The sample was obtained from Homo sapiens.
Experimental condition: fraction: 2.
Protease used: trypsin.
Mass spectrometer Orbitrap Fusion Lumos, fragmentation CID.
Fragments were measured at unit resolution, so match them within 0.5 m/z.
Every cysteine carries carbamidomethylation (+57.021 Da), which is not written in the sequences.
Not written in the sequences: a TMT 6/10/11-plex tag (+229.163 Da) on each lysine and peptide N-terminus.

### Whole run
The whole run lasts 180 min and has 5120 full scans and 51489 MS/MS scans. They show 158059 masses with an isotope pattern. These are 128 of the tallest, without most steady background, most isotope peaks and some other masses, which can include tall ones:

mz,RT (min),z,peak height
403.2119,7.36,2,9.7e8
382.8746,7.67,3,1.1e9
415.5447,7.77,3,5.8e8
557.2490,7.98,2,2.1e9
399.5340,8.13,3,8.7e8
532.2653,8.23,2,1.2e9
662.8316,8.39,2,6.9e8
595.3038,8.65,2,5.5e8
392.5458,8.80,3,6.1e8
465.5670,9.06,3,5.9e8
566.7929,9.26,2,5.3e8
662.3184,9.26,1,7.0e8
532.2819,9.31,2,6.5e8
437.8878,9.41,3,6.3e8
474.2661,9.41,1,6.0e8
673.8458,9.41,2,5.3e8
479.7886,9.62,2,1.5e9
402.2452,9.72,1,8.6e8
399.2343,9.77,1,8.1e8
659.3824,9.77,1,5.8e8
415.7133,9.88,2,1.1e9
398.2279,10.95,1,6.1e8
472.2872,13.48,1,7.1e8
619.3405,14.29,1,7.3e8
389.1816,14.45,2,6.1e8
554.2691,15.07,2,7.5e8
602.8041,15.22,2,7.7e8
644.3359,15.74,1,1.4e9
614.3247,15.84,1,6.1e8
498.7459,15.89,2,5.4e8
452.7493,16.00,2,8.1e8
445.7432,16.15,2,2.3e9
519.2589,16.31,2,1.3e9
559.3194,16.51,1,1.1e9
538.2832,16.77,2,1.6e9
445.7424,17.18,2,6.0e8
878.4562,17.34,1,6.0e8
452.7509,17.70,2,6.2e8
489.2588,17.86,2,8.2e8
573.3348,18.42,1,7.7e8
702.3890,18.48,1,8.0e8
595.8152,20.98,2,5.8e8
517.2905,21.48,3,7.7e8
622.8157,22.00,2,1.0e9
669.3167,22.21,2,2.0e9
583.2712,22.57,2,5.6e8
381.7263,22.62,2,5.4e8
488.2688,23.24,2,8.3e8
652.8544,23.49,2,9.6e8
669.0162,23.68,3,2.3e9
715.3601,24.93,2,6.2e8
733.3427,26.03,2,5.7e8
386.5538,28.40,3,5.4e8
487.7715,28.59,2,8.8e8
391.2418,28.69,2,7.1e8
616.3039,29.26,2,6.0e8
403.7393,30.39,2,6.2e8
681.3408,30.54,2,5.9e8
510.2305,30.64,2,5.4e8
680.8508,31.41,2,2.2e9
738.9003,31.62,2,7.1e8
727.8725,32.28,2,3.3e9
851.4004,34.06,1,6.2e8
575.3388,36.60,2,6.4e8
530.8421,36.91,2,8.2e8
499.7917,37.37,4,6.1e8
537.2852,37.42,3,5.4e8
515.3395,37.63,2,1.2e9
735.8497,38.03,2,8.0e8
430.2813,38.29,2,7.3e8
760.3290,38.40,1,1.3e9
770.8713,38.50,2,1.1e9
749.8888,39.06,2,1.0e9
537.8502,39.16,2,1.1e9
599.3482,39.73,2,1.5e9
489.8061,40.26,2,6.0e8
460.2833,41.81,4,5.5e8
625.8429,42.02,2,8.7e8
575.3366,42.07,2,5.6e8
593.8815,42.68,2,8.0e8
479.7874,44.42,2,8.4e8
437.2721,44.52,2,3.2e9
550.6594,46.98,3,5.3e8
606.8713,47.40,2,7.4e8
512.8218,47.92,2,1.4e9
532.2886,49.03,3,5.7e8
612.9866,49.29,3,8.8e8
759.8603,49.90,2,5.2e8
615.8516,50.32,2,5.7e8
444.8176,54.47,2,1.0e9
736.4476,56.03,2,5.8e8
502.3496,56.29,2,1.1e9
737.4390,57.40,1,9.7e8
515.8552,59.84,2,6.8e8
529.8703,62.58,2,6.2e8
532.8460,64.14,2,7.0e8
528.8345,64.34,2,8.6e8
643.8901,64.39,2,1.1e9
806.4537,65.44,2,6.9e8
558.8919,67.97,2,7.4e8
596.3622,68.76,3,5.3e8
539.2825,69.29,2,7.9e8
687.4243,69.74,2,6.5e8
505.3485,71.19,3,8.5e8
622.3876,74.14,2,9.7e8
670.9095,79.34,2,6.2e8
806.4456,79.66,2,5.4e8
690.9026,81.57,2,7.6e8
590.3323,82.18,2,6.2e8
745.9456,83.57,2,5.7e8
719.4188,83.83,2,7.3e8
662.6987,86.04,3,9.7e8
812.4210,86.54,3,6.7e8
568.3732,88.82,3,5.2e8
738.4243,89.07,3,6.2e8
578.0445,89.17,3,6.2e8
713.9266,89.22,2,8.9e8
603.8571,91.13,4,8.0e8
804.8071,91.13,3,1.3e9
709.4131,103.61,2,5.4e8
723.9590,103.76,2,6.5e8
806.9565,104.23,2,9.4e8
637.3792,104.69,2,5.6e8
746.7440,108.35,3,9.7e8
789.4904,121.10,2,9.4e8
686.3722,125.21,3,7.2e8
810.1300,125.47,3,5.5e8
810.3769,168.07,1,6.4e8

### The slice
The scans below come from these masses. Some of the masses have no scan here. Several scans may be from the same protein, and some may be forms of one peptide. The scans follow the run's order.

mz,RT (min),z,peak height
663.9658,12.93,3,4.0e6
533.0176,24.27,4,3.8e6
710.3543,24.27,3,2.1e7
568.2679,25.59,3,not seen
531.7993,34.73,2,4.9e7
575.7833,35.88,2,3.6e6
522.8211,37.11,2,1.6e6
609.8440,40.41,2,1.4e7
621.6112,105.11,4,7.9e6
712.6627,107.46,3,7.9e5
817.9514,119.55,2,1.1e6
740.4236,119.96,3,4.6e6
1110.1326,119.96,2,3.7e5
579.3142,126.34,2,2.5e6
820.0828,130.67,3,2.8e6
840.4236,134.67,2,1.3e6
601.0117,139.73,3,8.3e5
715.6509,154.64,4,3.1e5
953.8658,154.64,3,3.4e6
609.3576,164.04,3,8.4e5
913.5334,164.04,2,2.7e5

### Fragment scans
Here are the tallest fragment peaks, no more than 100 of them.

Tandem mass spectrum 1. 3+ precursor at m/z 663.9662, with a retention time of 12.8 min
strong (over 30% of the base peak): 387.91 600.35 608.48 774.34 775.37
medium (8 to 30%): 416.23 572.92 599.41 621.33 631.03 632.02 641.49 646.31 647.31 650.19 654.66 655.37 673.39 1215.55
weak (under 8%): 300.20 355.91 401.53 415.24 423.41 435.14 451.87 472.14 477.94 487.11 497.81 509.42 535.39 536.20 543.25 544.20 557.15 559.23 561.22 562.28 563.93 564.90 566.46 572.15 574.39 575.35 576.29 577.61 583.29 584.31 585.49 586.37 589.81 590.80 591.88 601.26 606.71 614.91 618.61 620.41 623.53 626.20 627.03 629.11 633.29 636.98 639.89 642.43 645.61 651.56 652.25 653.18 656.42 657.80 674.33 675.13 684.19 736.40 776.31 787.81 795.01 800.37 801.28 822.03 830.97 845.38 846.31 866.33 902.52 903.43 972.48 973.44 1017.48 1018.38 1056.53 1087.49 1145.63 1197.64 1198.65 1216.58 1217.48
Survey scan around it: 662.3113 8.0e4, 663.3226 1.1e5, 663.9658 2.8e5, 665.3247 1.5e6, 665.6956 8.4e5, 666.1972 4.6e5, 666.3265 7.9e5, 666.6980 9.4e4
Top candidate: not identified

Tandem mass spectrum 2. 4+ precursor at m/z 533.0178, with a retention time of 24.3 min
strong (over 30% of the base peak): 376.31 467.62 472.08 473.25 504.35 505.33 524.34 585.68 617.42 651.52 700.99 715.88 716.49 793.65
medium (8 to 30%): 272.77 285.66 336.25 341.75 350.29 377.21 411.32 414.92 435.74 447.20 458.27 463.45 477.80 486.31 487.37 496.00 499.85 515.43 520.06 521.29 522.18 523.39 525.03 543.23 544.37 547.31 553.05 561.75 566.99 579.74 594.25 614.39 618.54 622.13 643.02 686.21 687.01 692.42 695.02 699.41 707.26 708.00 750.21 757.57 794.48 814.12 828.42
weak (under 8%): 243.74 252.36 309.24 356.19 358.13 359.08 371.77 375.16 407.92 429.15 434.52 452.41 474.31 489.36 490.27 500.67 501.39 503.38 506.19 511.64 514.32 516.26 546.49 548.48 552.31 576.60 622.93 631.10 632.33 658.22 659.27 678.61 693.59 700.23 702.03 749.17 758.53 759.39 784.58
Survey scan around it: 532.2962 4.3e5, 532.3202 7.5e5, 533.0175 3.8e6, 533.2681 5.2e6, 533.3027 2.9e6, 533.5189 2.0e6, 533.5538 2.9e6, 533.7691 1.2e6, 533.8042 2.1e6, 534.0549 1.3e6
Top candidate: ENPEEDEDQRNPAK, 99%
From: Sterol O-acyltransferase 1 (SOAT1, P35610)
What each peak is: {"b11++": 793.65, "y1": 376.31, "y10++": 715.88, "y9++": 651.52, "b4": 699.41, "y1 iso1": 377.21, "y2": 447.20, "b8++ or y8++": 594.25, "b5": 828.42, "b4 iso1": 700.23}

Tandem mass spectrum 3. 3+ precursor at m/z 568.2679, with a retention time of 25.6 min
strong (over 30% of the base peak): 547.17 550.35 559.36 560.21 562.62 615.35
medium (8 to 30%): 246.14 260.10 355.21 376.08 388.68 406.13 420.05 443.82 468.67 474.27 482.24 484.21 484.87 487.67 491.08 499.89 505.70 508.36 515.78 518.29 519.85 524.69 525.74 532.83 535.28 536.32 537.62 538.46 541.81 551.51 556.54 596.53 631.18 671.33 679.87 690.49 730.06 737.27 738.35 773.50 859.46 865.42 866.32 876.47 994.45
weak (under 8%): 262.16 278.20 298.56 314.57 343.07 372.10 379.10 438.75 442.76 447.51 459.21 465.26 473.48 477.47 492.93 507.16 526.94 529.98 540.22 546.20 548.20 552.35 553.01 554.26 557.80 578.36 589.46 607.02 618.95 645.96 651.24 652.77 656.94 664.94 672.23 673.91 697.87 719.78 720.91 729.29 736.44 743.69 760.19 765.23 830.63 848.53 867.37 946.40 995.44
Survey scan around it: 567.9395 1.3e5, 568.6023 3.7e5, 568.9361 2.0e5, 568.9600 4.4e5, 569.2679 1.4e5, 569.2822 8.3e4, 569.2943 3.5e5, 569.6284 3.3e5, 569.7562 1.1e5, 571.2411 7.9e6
Top candidate: DNHLEEM[+15.9949]DVEAR, 99%
From: Isoform 3 of Protein FAM135A (FAM135A, Q9P2D6-3)
What each peak is: {"precursor-H2O+++": 562.62, "b8++": 615.35, "y4": 474.27, "y2": 246.14, "y11++": 679.87, "b6++": 484.21, "y8": 994.45, "y7": 865.42, "b4++": 355.21, "y6": 736.44, "b7++": 557.80, "y8 iso1": 995.44, "y9++": 554.26, "b2": 459.21, "b9++": 664.94}

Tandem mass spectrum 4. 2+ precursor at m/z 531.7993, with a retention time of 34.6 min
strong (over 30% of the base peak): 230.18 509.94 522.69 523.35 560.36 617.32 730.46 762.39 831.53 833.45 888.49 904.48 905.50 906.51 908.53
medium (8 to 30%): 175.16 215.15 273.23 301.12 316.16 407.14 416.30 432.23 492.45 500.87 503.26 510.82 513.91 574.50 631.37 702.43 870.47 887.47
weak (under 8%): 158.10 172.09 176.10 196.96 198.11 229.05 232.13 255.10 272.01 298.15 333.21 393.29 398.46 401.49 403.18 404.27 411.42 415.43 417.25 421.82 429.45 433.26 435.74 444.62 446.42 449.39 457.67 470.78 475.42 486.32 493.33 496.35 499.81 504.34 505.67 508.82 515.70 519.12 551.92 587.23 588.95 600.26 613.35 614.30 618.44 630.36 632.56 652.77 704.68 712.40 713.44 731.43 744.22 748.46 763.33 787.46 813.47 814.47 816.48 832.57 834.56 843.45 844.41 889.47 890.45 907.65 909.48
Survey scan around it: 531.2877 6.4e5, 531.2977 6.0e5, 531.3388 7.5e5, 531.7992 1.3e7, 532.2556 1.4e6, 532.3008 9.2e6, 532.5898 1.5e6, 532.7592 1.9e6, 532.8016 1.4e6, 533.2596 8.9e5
Top candidate: AMQGLTGR, 99%
From: Splicing factor U2AF 65 kDa subunit (U2AF2, P26368)
What each peak is: {"b5": 730.46, "y7": 762.39, "b6": 831.53, "precursor-H2O++": 522.69, "b4": 617.32, "b7": 888.49, "b3": 560.36, "b1": 301.12, "y6": 631.37, "y5": 503.26, "b2": 432.23, "a5": 702.43, "a1": 273.23, "y3-NH3 or y6++": 316.16, "y2-NH3": 215.15, "y1": 175.16, "b7-H2O": 870.47, "y3": 333.21, "y6-NH3": 614.30, "b6-H2O": 813.47, "y1-NH3": 158.10, "b6 iso1": 832.57, "b5 iso1": 731.43, "a2": 404.27, "y7 iso1": 763.33, "b7 iso1": 889.47, "b2 iso1": 433.26, "b4-NH3": 600.26, "y5 iso1": 504.34, "b5-NH3": 713.44, "b4 iso1": 618.44, "y6-H2O": 613.35, "b5-H2O": 712.40, "y6 iso1": 632.56, "y2": 232.13}

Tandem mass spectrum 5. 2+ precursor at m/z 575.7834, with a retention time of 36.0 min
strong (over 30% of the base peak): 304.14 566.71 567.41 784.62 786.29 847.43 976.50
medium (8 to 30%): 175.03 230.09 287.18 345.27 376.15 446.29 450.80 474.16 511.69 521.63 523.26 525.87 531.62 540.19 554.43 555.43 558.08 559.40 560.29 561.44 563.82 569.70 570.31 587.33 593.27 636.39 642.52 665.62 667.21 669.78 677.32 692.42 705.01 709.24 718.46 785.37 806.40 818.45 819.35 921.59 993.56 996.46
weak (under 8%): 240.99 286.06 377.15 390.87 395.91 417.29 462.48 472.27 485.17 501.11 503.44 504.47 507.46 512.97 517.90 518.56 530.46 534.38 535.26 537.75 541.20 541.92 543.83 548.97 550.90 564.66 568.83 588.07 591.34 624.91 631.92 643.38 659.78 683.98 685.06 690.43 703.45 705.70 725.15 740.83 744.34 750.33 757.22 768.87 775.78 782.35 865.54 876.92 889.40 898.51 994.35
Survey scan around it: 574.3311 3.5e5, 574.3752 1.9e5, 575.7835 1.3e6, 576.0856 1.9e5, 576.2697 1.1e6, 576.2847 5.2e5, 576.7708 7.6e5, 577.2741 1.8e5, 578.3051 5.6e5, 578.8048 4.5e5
Top candidate: DELMEER, 75%; alternatively anything else, 25%
From: Isoform 3 of Protein FAM135A (FAM135A, Q9P2D6-3) (or a close relative), if the peptide is right
What each peak is: {"b5": 847.43, "y2": 304.14, "precursor-H2O++": 566.71, "b6": 976.50, "b4": 718.46, "y5": 677.32, "y6": 806.40, "b3": 587.33, "b1": 345.27, "y2-NH3": 287.18, "y1": 175.03, "a3": 559.40, "b2": 474.16, "a2": 446.29, "a4": 690.43}

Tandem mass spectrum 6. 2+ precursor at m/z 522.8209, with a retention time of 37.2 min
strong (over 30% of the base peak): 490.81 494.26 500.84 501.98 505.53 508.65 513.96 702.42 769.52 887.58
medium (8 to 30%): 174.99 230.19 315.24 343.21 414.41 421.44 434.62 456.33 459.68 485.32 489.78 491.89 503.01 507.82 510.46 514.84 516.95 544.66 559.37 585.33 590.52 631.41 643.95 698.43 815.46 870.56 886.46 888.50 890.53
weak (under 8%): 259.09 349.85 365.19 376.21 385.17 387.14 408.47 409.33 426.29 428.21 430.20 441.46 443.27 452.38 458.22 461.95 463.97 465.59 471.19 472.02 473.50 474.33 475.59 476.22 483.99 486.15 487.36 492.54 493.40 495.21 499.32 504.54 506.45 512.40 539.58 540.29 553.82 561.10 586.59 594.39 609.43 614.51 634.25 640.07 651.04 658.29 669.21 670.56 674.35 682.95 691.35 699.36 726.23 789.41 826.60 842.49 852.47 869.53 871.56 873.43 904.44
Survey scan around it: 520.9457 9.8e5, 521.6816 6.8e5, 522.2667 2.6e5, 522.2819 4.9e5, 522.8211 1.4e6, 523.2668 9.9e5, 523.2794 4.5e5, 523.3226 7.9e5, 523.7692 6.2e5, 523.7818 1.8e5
Top candidate: IANGIATR, 99%
From: DDB1- and CUL4-associated factor 1 (DCAF1, Q9Y4B6)
What each peak is: {"precursor-H2O++": 513.96, "y7": 702.42, "b6": 769.52, "b5": 698.43, "b7": 870.56, "b4": 585.33, "b2": 414.41, "y6": 631.41, "a1": 315.24, "b1": 343.21, "y5-H2O": 499.32, "b5 iso1": 699.36, "b7 iso1": 871.56, "y4-NH3": 443.27, "b7-H2O": 852.47}

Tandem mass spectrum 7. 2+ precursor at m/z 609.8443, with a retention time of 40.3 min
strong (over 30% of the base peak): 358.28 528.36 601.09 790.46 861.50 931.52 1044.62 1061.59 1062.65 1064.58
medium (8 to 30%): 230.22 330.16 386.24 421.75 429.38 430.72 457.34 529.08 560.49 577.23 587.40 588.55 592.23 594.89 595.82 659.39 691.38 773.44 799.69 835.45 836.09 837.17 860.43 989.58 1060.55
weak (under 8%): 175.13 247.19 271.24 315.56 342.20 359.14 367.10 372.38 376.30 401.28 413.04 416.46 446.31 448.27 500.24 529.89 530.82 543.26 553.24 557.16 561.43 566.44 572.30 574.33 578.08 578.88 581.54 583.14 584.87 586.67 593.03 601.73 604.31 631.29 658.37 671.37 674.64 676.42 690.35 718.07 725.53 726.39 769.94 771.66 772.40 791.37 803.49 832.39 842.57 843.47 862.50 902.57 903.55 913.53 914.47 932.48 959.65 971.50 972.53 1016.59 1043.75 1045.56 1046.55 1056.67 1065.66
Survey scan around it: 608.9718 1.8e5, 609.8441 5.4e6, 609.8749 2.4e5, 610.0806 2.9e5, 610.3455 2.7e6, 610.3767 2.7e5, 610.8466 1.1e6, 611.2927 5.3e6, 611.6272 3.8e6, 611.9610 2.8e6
Top candidate: QAVMNSALR, 99%
From: RNA-binding protein 7 (RBM7, Q9Y580)
What each peak is: {"precursor-H2O++": 601.09, "y8": 861.50, "b7": 931.52, "b8": 1044.62, "b3": 528.36, "b1": 358.28, "y7": 790.46, "y6": 691.38, "b2": 429.38, "a1": 330.16, "b4": 659.39, "b5": 773.44, "b6": 860.43, "y5": 560.49, "y4": 446.31, "y8 iso1": 862.50, "b7-H2O": 913.53, "y1": 175.13, "y2-NH3": 271.24, "b7 iso1": 932.48, "y7 iso1": 791.37, "y7-H2O": 772.40, "y3-NH3": 342.20, "a2": 401.28, "a8": 1016.59, "b8 iso1": 1045.56}

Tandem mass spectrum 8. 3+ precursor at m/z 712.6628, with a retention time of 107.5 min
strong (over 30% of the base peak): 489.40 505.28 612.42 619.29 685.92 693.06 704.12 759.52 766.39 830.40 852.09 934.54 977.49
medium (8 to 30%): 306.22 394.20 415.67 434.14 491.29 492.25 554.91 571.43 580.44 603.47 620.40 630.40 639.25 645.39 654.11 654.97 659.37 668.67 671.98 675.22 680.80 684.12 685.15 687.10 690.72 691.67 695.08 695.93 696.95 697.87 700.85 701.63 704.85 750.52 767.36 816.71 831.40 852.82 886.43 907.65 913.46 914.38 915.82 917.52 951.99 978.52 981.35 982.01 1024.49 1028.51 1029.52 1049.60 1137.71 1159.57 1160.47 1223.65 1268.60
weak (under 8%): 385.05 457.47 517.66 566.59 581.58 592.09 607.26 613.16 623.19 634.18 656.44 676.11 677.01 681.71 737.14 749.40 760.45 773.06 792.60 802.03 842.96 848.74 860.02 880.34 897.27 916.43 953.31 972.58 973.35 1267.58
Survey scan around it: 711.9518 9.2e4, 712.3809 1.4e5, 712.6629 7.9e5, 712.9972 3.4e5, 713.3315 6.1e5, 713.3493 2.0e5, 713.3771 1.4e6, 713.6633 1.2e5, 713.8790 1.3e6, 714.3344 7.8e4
Top candidate: GITEEAM[+15.9949]MDFFNAQMR, 99%
From: Splicing factor U2AF 65 kDa subunit (U2AF2, P26368)
What each peak is: {"b13++": 852.09, "b10++": 685.92, "b7++": 489.40, "y6": 766.39, "y5": 619.29, "b9++ or b4-H2O": 612.42, "b11++ or b5": 759.52, "b7": 977.49, "b6": 830.40, "y4": 505.28, "y6 iso1": 767.36, "y2": 306.22, "y10++": 654.11, "y8": 1028.51, "y3": 434.14, "y7": 913.46, "b7 iso1": 978.52, "b9": 1223.65, "y5 iso1": 620.40, "b8++": 554.91, "y8 iso1": 1029.52, "b9-H2O++": 603.47, "b4": 630.40, "y9++": 580.44, "y7 iso1": 914.38, "b11-H2O++": 750.52, "b6 iso1": 831.40, "y9": 1159.57, "y6-NH3": 749.40, "y14-H2O++": 860.02, "b10-H2O++": 677.01, "b13-H2O++": 842.96, "b15-H2O++": 972.58}

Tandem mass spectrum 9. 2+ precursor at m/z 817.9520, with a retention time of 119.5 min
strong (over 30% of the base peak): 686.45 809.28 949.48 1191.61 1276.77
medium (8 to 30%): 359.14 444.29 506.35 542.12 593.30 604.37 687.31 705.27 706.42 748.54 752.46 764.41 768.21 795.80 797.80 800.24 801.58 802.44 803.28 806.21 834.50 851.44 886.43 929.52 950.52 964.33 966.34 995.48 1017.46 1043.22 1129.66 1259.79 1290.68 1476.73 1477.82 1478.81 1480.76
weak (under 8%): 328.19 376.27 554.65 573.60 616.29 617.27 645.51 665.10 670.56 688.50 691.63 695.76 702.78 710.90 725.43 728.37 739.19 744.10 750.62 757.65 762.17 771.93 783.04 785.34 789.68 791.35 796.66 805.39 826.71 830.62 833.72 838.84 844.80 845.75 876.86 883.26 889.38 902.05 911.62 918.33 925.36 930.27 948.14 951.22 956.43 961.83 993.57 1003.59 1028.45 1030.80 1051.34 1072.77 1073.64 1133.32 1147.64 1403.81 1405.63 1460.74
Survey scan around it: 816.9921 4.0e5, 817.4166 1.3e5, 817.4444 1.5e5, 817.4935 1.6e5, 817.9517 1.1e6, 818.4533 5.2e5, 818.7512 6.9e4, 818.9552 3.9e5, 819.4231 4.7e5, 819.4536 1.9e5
Top candidate: EFSLQDIEVLGR, 99%
From: Granule associated Rac and RHOG effector protein 1 (GARRE1, O15063)
What each peak is: {"b6": 949.48, "y6": 686.45, "precursor-H2O++": 809.28, "y11": 1276.77, "b8": 1191.61, "y10": 1129.66, "b2": 506.35, "b5": 834.50, "y7": 801.58, "y8": 929.52, "b1": 359.14, "y4": 444.29, "b4": 706.42, "y7 iso1": 802.44, "b3": 593.30, "b9": 1290.68, "y6 iso1": 687.31, "b6 iso1": 950.52, "b10": 1403.81, "y8-H2O": 911.62, "b11": 1460.74, "y3-NH3": 328.19}

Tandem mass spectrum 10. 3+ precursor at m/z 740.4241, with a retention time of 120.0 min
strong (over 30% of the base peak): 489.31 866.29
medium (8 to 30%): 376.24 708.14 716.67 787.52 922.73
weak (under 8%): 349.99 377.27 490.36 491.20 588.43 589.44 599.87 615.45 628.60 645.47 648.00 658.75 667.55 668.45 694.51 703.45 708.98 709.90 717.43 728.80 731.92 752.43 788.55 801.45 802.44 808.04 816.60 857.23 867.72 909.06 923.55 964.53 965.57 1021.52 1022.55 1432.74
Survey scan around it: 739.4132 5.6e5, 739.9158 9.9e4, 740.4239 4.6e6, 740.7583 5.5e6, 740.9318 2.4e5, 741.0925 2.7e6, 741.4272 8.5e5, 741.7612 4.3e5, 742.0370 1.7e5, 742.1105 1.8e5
Top candidate: SIGQWYGPNTVAQVLK, 99%
From: Cysteine protease ATG4B (ATG4B, Q9Y4P1)
What each peak is: {"b14++": 866.29, "y2": 489.31, "b15++": 922.73, "b11-H2O++": 708.14, "y1": 376.24, "y4 or b11++": 716.67, "y5": 787.52, "y2 iso1": 490.36, "b10++": 667.55, "y3": 588.43, "y5 iso1": 788.55, "b13++": 816.60, "b6": 964.53, "b12++": 752.43, "b6 iso1": 965.57, "b5": 801.45, "b7": 1021.52, "b7 iso1": 1022.55, "y3 iso1": 589.44, "y1 iso1": 377.27, "b11": 1432.74}

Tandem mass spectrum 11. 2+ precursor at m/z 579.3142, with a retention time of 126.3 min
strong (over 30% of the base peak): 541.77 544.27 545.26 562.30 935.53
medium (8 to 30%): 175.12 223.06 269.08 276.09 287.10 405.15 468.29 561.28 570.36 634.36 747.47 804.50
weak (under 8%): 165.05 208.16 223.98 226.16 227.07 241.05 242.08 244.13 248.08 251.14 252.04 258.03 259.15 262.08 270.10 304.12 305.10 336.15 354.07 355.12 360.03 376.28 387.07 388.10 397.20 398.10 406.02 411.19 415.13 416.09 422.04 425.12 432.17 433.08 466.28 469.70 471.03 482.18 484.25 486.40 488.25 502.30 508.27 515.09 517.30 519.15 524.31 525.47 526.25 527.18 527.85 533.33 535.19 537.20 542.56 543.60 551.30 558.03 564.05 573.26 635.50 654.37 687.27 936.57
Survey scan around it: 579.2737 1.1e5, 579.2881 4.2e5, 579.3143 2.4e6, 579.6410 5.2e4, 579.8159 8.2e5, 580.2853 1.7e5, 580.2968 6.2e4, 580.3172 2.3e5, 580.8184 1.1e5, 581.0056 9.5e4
Top candidate: QLYLGMFG, 98%
From: Tetratricopeptide repeat protein 9C (TTC9C, Q8N5M4)
What each peak is: {"b6": 935.53, "y2": 223.06, "b5": 804.50, "b4": 747.47, "precursor-H2O++": 570.36, "b3": 634.36, "y5": 524.31, "y4": 411.19, "y3": 354.07, "b6 iso1": 936.57, "y5 iso1": 525.47, "b3 iso1": 635.50}

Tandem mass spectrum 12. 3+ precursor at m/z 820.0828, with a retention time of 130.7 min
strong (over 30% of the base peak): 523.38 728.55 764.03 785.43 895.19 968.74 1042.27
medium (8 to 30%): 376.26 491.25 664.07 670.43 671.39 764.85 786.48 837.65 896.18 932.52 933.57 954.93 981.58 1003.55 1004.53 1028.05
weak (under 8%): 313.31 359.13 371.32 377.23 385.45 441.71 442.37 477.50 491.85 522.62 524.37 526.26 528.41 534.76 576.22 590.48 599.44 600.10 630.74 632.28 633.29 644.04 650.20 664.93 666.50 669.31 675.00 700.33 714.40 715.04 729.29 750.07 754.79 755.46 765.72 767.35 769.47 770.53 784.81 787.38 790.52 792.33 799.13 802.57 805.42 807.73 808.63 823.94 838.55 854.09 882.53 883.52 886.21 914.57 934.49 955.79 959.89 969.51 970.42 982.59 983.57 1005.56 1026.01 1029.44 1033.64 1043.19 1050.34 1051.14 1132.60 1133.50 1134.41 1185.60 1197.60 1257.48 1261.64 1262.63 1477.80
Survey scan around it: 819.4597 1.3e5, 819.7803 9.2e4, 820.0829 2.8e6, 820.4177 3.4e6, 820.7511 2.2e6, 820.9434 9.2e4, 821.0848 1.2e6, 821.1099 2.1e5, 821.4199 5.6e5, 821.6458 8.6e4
Top candidate: ELCHLVSEEEAFDFFK, 99%
From: Pseudouridylate synthase PUS7L (PUS7L, Q9H0K6)
What each peak is: {"b11++": 764.03, "b13++": 895.19, "b14++": 968.74, "b10++": 728.55, "b15++": 1042.27, "y4": 785.43, "y2": 523.38, "y3": 670.43, "y5": 932.52, "b12++": 837.65, "y1": 376.26, "b9++": 664.07, "y5 iso1": 933.57, "y4 iso1": 786.48, "y6": 1003.55, "b6++": 491.25, "b6": 981.58, "y3 iso1": 671.39, "y2 iso1": 524.37, "b8++": 599.44, "y7": 1132.60, "b5++": 441.71, "b4": 769.47, "b5": 882.53, "y10": 1477.80, "y8": 1261.64, "b6 iso1": 982.59, "y1 iso1": 377.23, "y8 iso1": 1262.63, "b3": 632.28, "b8": 1197.60, "b4 iso1": 770.53, "b5 iso1": 883.52, "b7++": 534.76, "y7 iso1": 1133.50}

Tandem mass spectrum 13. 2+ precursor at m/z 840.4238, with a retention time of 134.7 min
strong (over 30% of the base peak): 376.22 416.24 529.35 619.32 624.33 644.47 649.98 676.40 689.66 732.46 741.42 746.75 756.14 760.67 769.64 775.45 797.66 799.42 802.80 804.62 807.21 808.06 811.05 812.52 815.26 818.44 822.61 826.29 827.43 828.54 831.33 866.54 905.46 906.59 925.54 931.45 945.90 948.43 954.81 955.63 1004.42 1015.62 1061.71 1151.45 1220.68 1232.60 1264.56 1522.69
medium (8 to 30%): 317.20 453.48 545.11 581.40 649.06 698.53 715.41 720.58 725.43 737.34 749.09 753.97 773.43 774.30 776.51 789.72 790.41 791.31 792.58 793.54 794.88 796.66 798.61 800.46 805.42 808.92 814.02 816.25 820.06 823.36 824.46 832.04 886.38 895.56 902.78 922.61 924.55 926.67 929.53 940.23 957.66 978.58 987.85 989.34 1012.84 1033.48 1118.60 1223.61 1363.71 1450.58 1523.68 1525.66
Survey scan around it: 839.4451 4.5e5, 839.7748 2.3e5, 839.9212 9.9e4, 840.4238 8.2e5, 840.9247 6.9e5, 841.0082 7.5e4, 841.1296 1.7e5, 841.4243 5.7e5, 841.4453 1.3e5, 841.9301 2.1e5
Top candidate: no peptide assigned

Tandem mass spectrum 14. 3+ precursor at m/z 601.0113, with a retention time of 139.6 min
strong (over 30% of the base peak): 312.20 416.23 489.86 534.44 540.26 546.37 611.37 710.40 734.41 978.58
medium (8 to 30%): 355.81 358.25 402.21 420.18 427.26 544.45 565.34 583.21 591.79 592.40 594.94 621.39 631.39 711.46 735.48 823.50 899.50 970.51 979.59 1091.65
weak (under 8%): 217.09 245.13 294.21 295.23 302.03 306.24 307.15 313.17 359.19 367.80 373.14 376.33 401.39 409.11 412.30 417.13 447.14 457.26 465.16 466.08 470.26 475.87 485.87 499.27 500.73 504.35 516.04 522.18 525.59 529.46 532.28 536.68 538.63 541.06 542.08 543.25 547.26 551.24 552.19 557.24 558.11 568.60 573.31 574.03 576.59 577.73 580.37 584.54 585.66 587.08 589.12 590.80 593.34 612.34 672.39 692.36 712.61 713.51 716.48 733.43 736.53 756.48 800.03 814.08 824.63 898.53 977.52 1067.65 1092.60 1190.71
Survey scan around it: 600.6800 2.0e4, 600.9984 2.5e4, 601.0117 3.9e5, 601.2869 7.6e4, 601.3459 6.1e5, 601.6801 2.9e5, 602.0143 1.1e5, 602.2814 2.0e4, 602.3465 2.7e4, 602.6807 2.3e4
Top candidate: VYELPFLVALDHR, 99%
From: Diacylglycerol lipase-beta (DAGLB, Q8NCG7)
What each peak is: {"b4": 734.41, "b6": 978.58, "y6": 710.40, "b7++": 546.37, "y5": 611.37, "y2": 312.20, "b5++": 416.23, "y9++": 534.44, "y4": 540.26, "b6++": 489.86, "b7": 1091.65, "y7": 823.50, "b4 iso1": 735.48, "b3": 621.39, "b6 iso1": 979.59, "precursor-H2O+++": 594.94, "b9++": 631.39, "y3": 427.26, "y6 iso1": 711.46, "y6++": 355.81, "y8": 970.51, "b12++": 814.08, "y7++": 412.30, "y5 iso1": 612.34, "y4 iso1": 541.06, "b7 iso1": 1092.60, "b8": 1190.71, "b4-H2O": 716.48, "y9": 1067.65, "y2-H2O": 294.21, "y7 iso1": 824.63}

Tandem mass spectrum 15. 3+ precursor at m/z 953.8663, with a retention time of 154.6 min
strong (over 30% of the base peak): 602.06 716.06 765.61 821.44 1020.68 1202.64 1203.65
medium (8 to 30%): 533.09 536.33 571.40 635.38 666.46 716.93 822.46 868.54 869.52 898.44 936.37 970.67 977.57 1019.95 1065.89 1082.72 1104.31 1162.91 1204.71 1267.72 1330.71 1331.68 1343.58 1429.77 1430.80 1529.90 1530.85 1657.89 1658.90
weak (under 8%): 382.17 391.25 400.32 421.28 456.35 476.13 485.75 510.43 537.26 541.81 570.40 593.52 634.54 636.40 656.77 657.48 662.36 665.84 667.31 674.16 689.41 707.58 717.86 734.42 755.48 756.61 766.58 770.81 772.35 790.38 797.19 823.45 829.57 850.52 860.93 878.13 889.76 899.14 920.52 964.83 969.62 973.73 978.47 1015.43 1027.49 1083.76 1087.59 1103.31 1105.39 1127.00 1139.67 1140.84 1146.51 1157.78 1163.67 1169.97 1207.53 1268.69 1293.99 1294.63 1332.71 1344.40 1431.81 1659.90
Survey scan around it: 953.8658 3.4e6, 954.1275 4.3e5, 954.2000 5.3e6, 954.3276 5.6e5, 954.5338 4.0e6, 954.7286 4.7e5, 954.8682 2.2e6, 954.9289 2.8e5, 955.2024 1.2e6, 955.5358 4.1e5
Top candidate: LLDPSITLGQYVQPQGVSVVDFVR, 99%
From: Elongation factor Ts, mitochondrial (TSFM, P43897)
What each peak is: {"y11": 1202.64, "y7": 821.44, "y11 iso1": 1203.65, "b12++": 765.61, "y11++": 602.06, "b13 iso1": 1658.90, "b13": 1657.89, "b6": 868.54, "y12": 1330.71, "y7 iso1": 822.46, "b23++": 1343.58, "b17++": 1019.95, "y12 iso1": 1331.68, "b12": 1529.90, "b20++": 1162.91, "b8": 1082.72, "b3": 571.40, "y5": 635.38, "b16++": 970.67, "y4": 536.33, "y9": 977.57, "b6 iso1": 869.52, "b10": 1267.72, "b11": 1430.80, "b12 iso1": 1530.85, "b19-H2O++": 1104.31, "y13": 1429.77, "b7": 969.62, "b8 iso1": 1083.76, "b10 iso1": 1268.69, "b13++": 829.57, "y3": 421.28, "y6": 734.42, "y9 iso1": 978.47, "b9": 1139.67, "b11 iso1": 1431.81, "y8": 920.52, "y12++": 665.84, "b6-H2O": 850.52, "y14++": 797.19, "b5": 755.48, "y15++": 860.93, "b14++": 878.13, "b9 iso1": 1140.84, "y4 iso1": 537.26, "b2": 456.35, "y5 iso1": 636.40}

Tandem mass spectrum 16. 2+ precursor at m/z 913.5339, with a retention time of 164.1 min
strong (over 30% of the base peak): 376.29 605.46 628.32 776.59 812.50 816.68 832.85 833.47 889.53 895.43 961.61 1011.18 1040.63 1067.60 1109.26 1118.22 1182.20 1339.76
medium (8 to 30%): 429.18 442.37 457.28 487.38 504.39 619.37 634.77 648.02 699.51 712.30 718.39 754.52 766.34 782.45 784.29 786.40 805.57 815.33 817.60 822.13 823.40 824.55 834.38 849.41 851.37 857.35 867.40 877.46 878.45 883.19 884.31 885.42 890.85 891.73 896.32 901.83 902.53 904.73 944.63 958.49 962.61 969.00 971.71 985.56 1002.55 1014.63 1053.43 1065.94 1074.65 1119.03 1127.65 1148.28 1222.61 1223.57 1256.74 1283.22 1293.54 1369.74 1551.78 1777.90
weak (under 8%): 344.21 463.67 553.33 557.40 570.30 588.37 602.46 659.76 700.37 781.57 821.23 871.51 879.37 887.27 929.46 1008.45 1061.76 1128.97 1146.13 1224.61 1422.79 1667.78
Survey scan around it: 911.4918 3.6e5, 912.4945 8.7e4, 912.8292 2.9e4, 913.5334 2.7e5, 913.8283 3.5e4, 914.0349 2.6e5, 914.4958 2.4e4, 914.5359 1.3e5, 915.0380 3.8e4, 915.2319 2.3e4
Top candidate: NLLELVELADQALR, 99%
From: Rotatin (RTTN, Q86VV8)
What each peak is: {"b5": 812.50, "b10": 1339.76, "b7": 1040.63, "b4": 699.51, "y7": 786.40, "y10": 1127.65, "precursor-H2O++": 904.73, "y4": 487.38, "y11": 1256.74, "b2": 457.28, "y12": 1369.74, "y9": 1014.63, "b1": 344.21, "b3": 570.30, "b4 iso1": 700.37, "b3-NH3": 553.33, "y5": 602.46}

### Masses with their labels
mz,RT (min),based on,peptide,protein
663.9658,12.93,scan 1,unlabelled,-
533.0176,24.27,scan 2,ENPEEDEDQRNPAK,SOAT1
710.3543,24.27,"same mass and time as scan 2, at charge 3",ENPEEDEDQRNPAK,SOAT1
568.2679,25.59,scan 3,DNHLEEM[+15.9949]DVEAR,FAM135A
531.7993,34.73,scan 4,AMQGLTGR,U2AF2
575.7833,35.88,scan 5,DELMEER (uncertain),"FAM135A (or a close relative), if the peptide is right"
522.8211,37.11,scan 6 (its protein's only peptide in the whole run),IANGIATR,DCAF1 (rests on one peptide)
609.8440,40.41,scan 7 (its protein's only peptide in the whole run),QAVMNSALR,RBM7 (rests on one peptide)
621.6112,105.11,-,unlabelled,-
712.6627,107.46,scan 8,GITEEAM[+15.9949]MDFFNAQMR,U2AF2
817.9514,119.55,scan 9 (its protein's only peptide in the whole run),EFSLQDIEVLGR,GARRE1 (rests on one peptide)
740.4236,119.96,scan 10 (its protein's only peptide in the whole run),SIGQWYGPNTVAQVLK,ATG4B (rests on one peptide)
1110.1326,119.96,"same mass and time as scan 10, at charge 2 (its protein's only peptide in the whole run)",SIGQWYGPNTVAQVLK,ATG4B (rests on one peptide)
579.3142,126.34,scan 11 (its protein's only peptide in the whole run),QLYLGMFG,TTC9C (rests on one peptide)
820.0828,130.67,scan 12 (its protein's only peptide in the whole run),ELCHLVSEEEAFDFFK,PUS7L (rests on one peptide)
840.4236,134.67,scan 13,unlabelled,-
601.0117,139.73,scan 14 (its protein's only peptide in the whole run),VYELPFLVALDHR,DAGLB (rests on one peptide)
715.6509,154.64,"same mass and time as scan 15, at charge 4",LLDPSITLGQYVQPQGVSVVDFVR,TSFM
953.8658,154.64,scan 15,LLDPSITLGQYVQPQGVSVVDFVR,TSFM
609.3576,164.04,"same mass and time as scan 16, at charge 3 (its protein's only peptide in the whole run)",NLLELVELADQALR,RTTN (rests on one peptide)
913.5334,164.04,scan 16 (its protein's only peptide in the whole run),NLLELVELADQALR,RTTN (rests on one peptide)

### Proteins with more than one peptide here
- Scans 4 and 8: 2 peptides of Splicing factor U2AF 65 kDa subunit (U2AF2, P26368). These scans cover residues 159-174 and 445-452 of its 475 residues.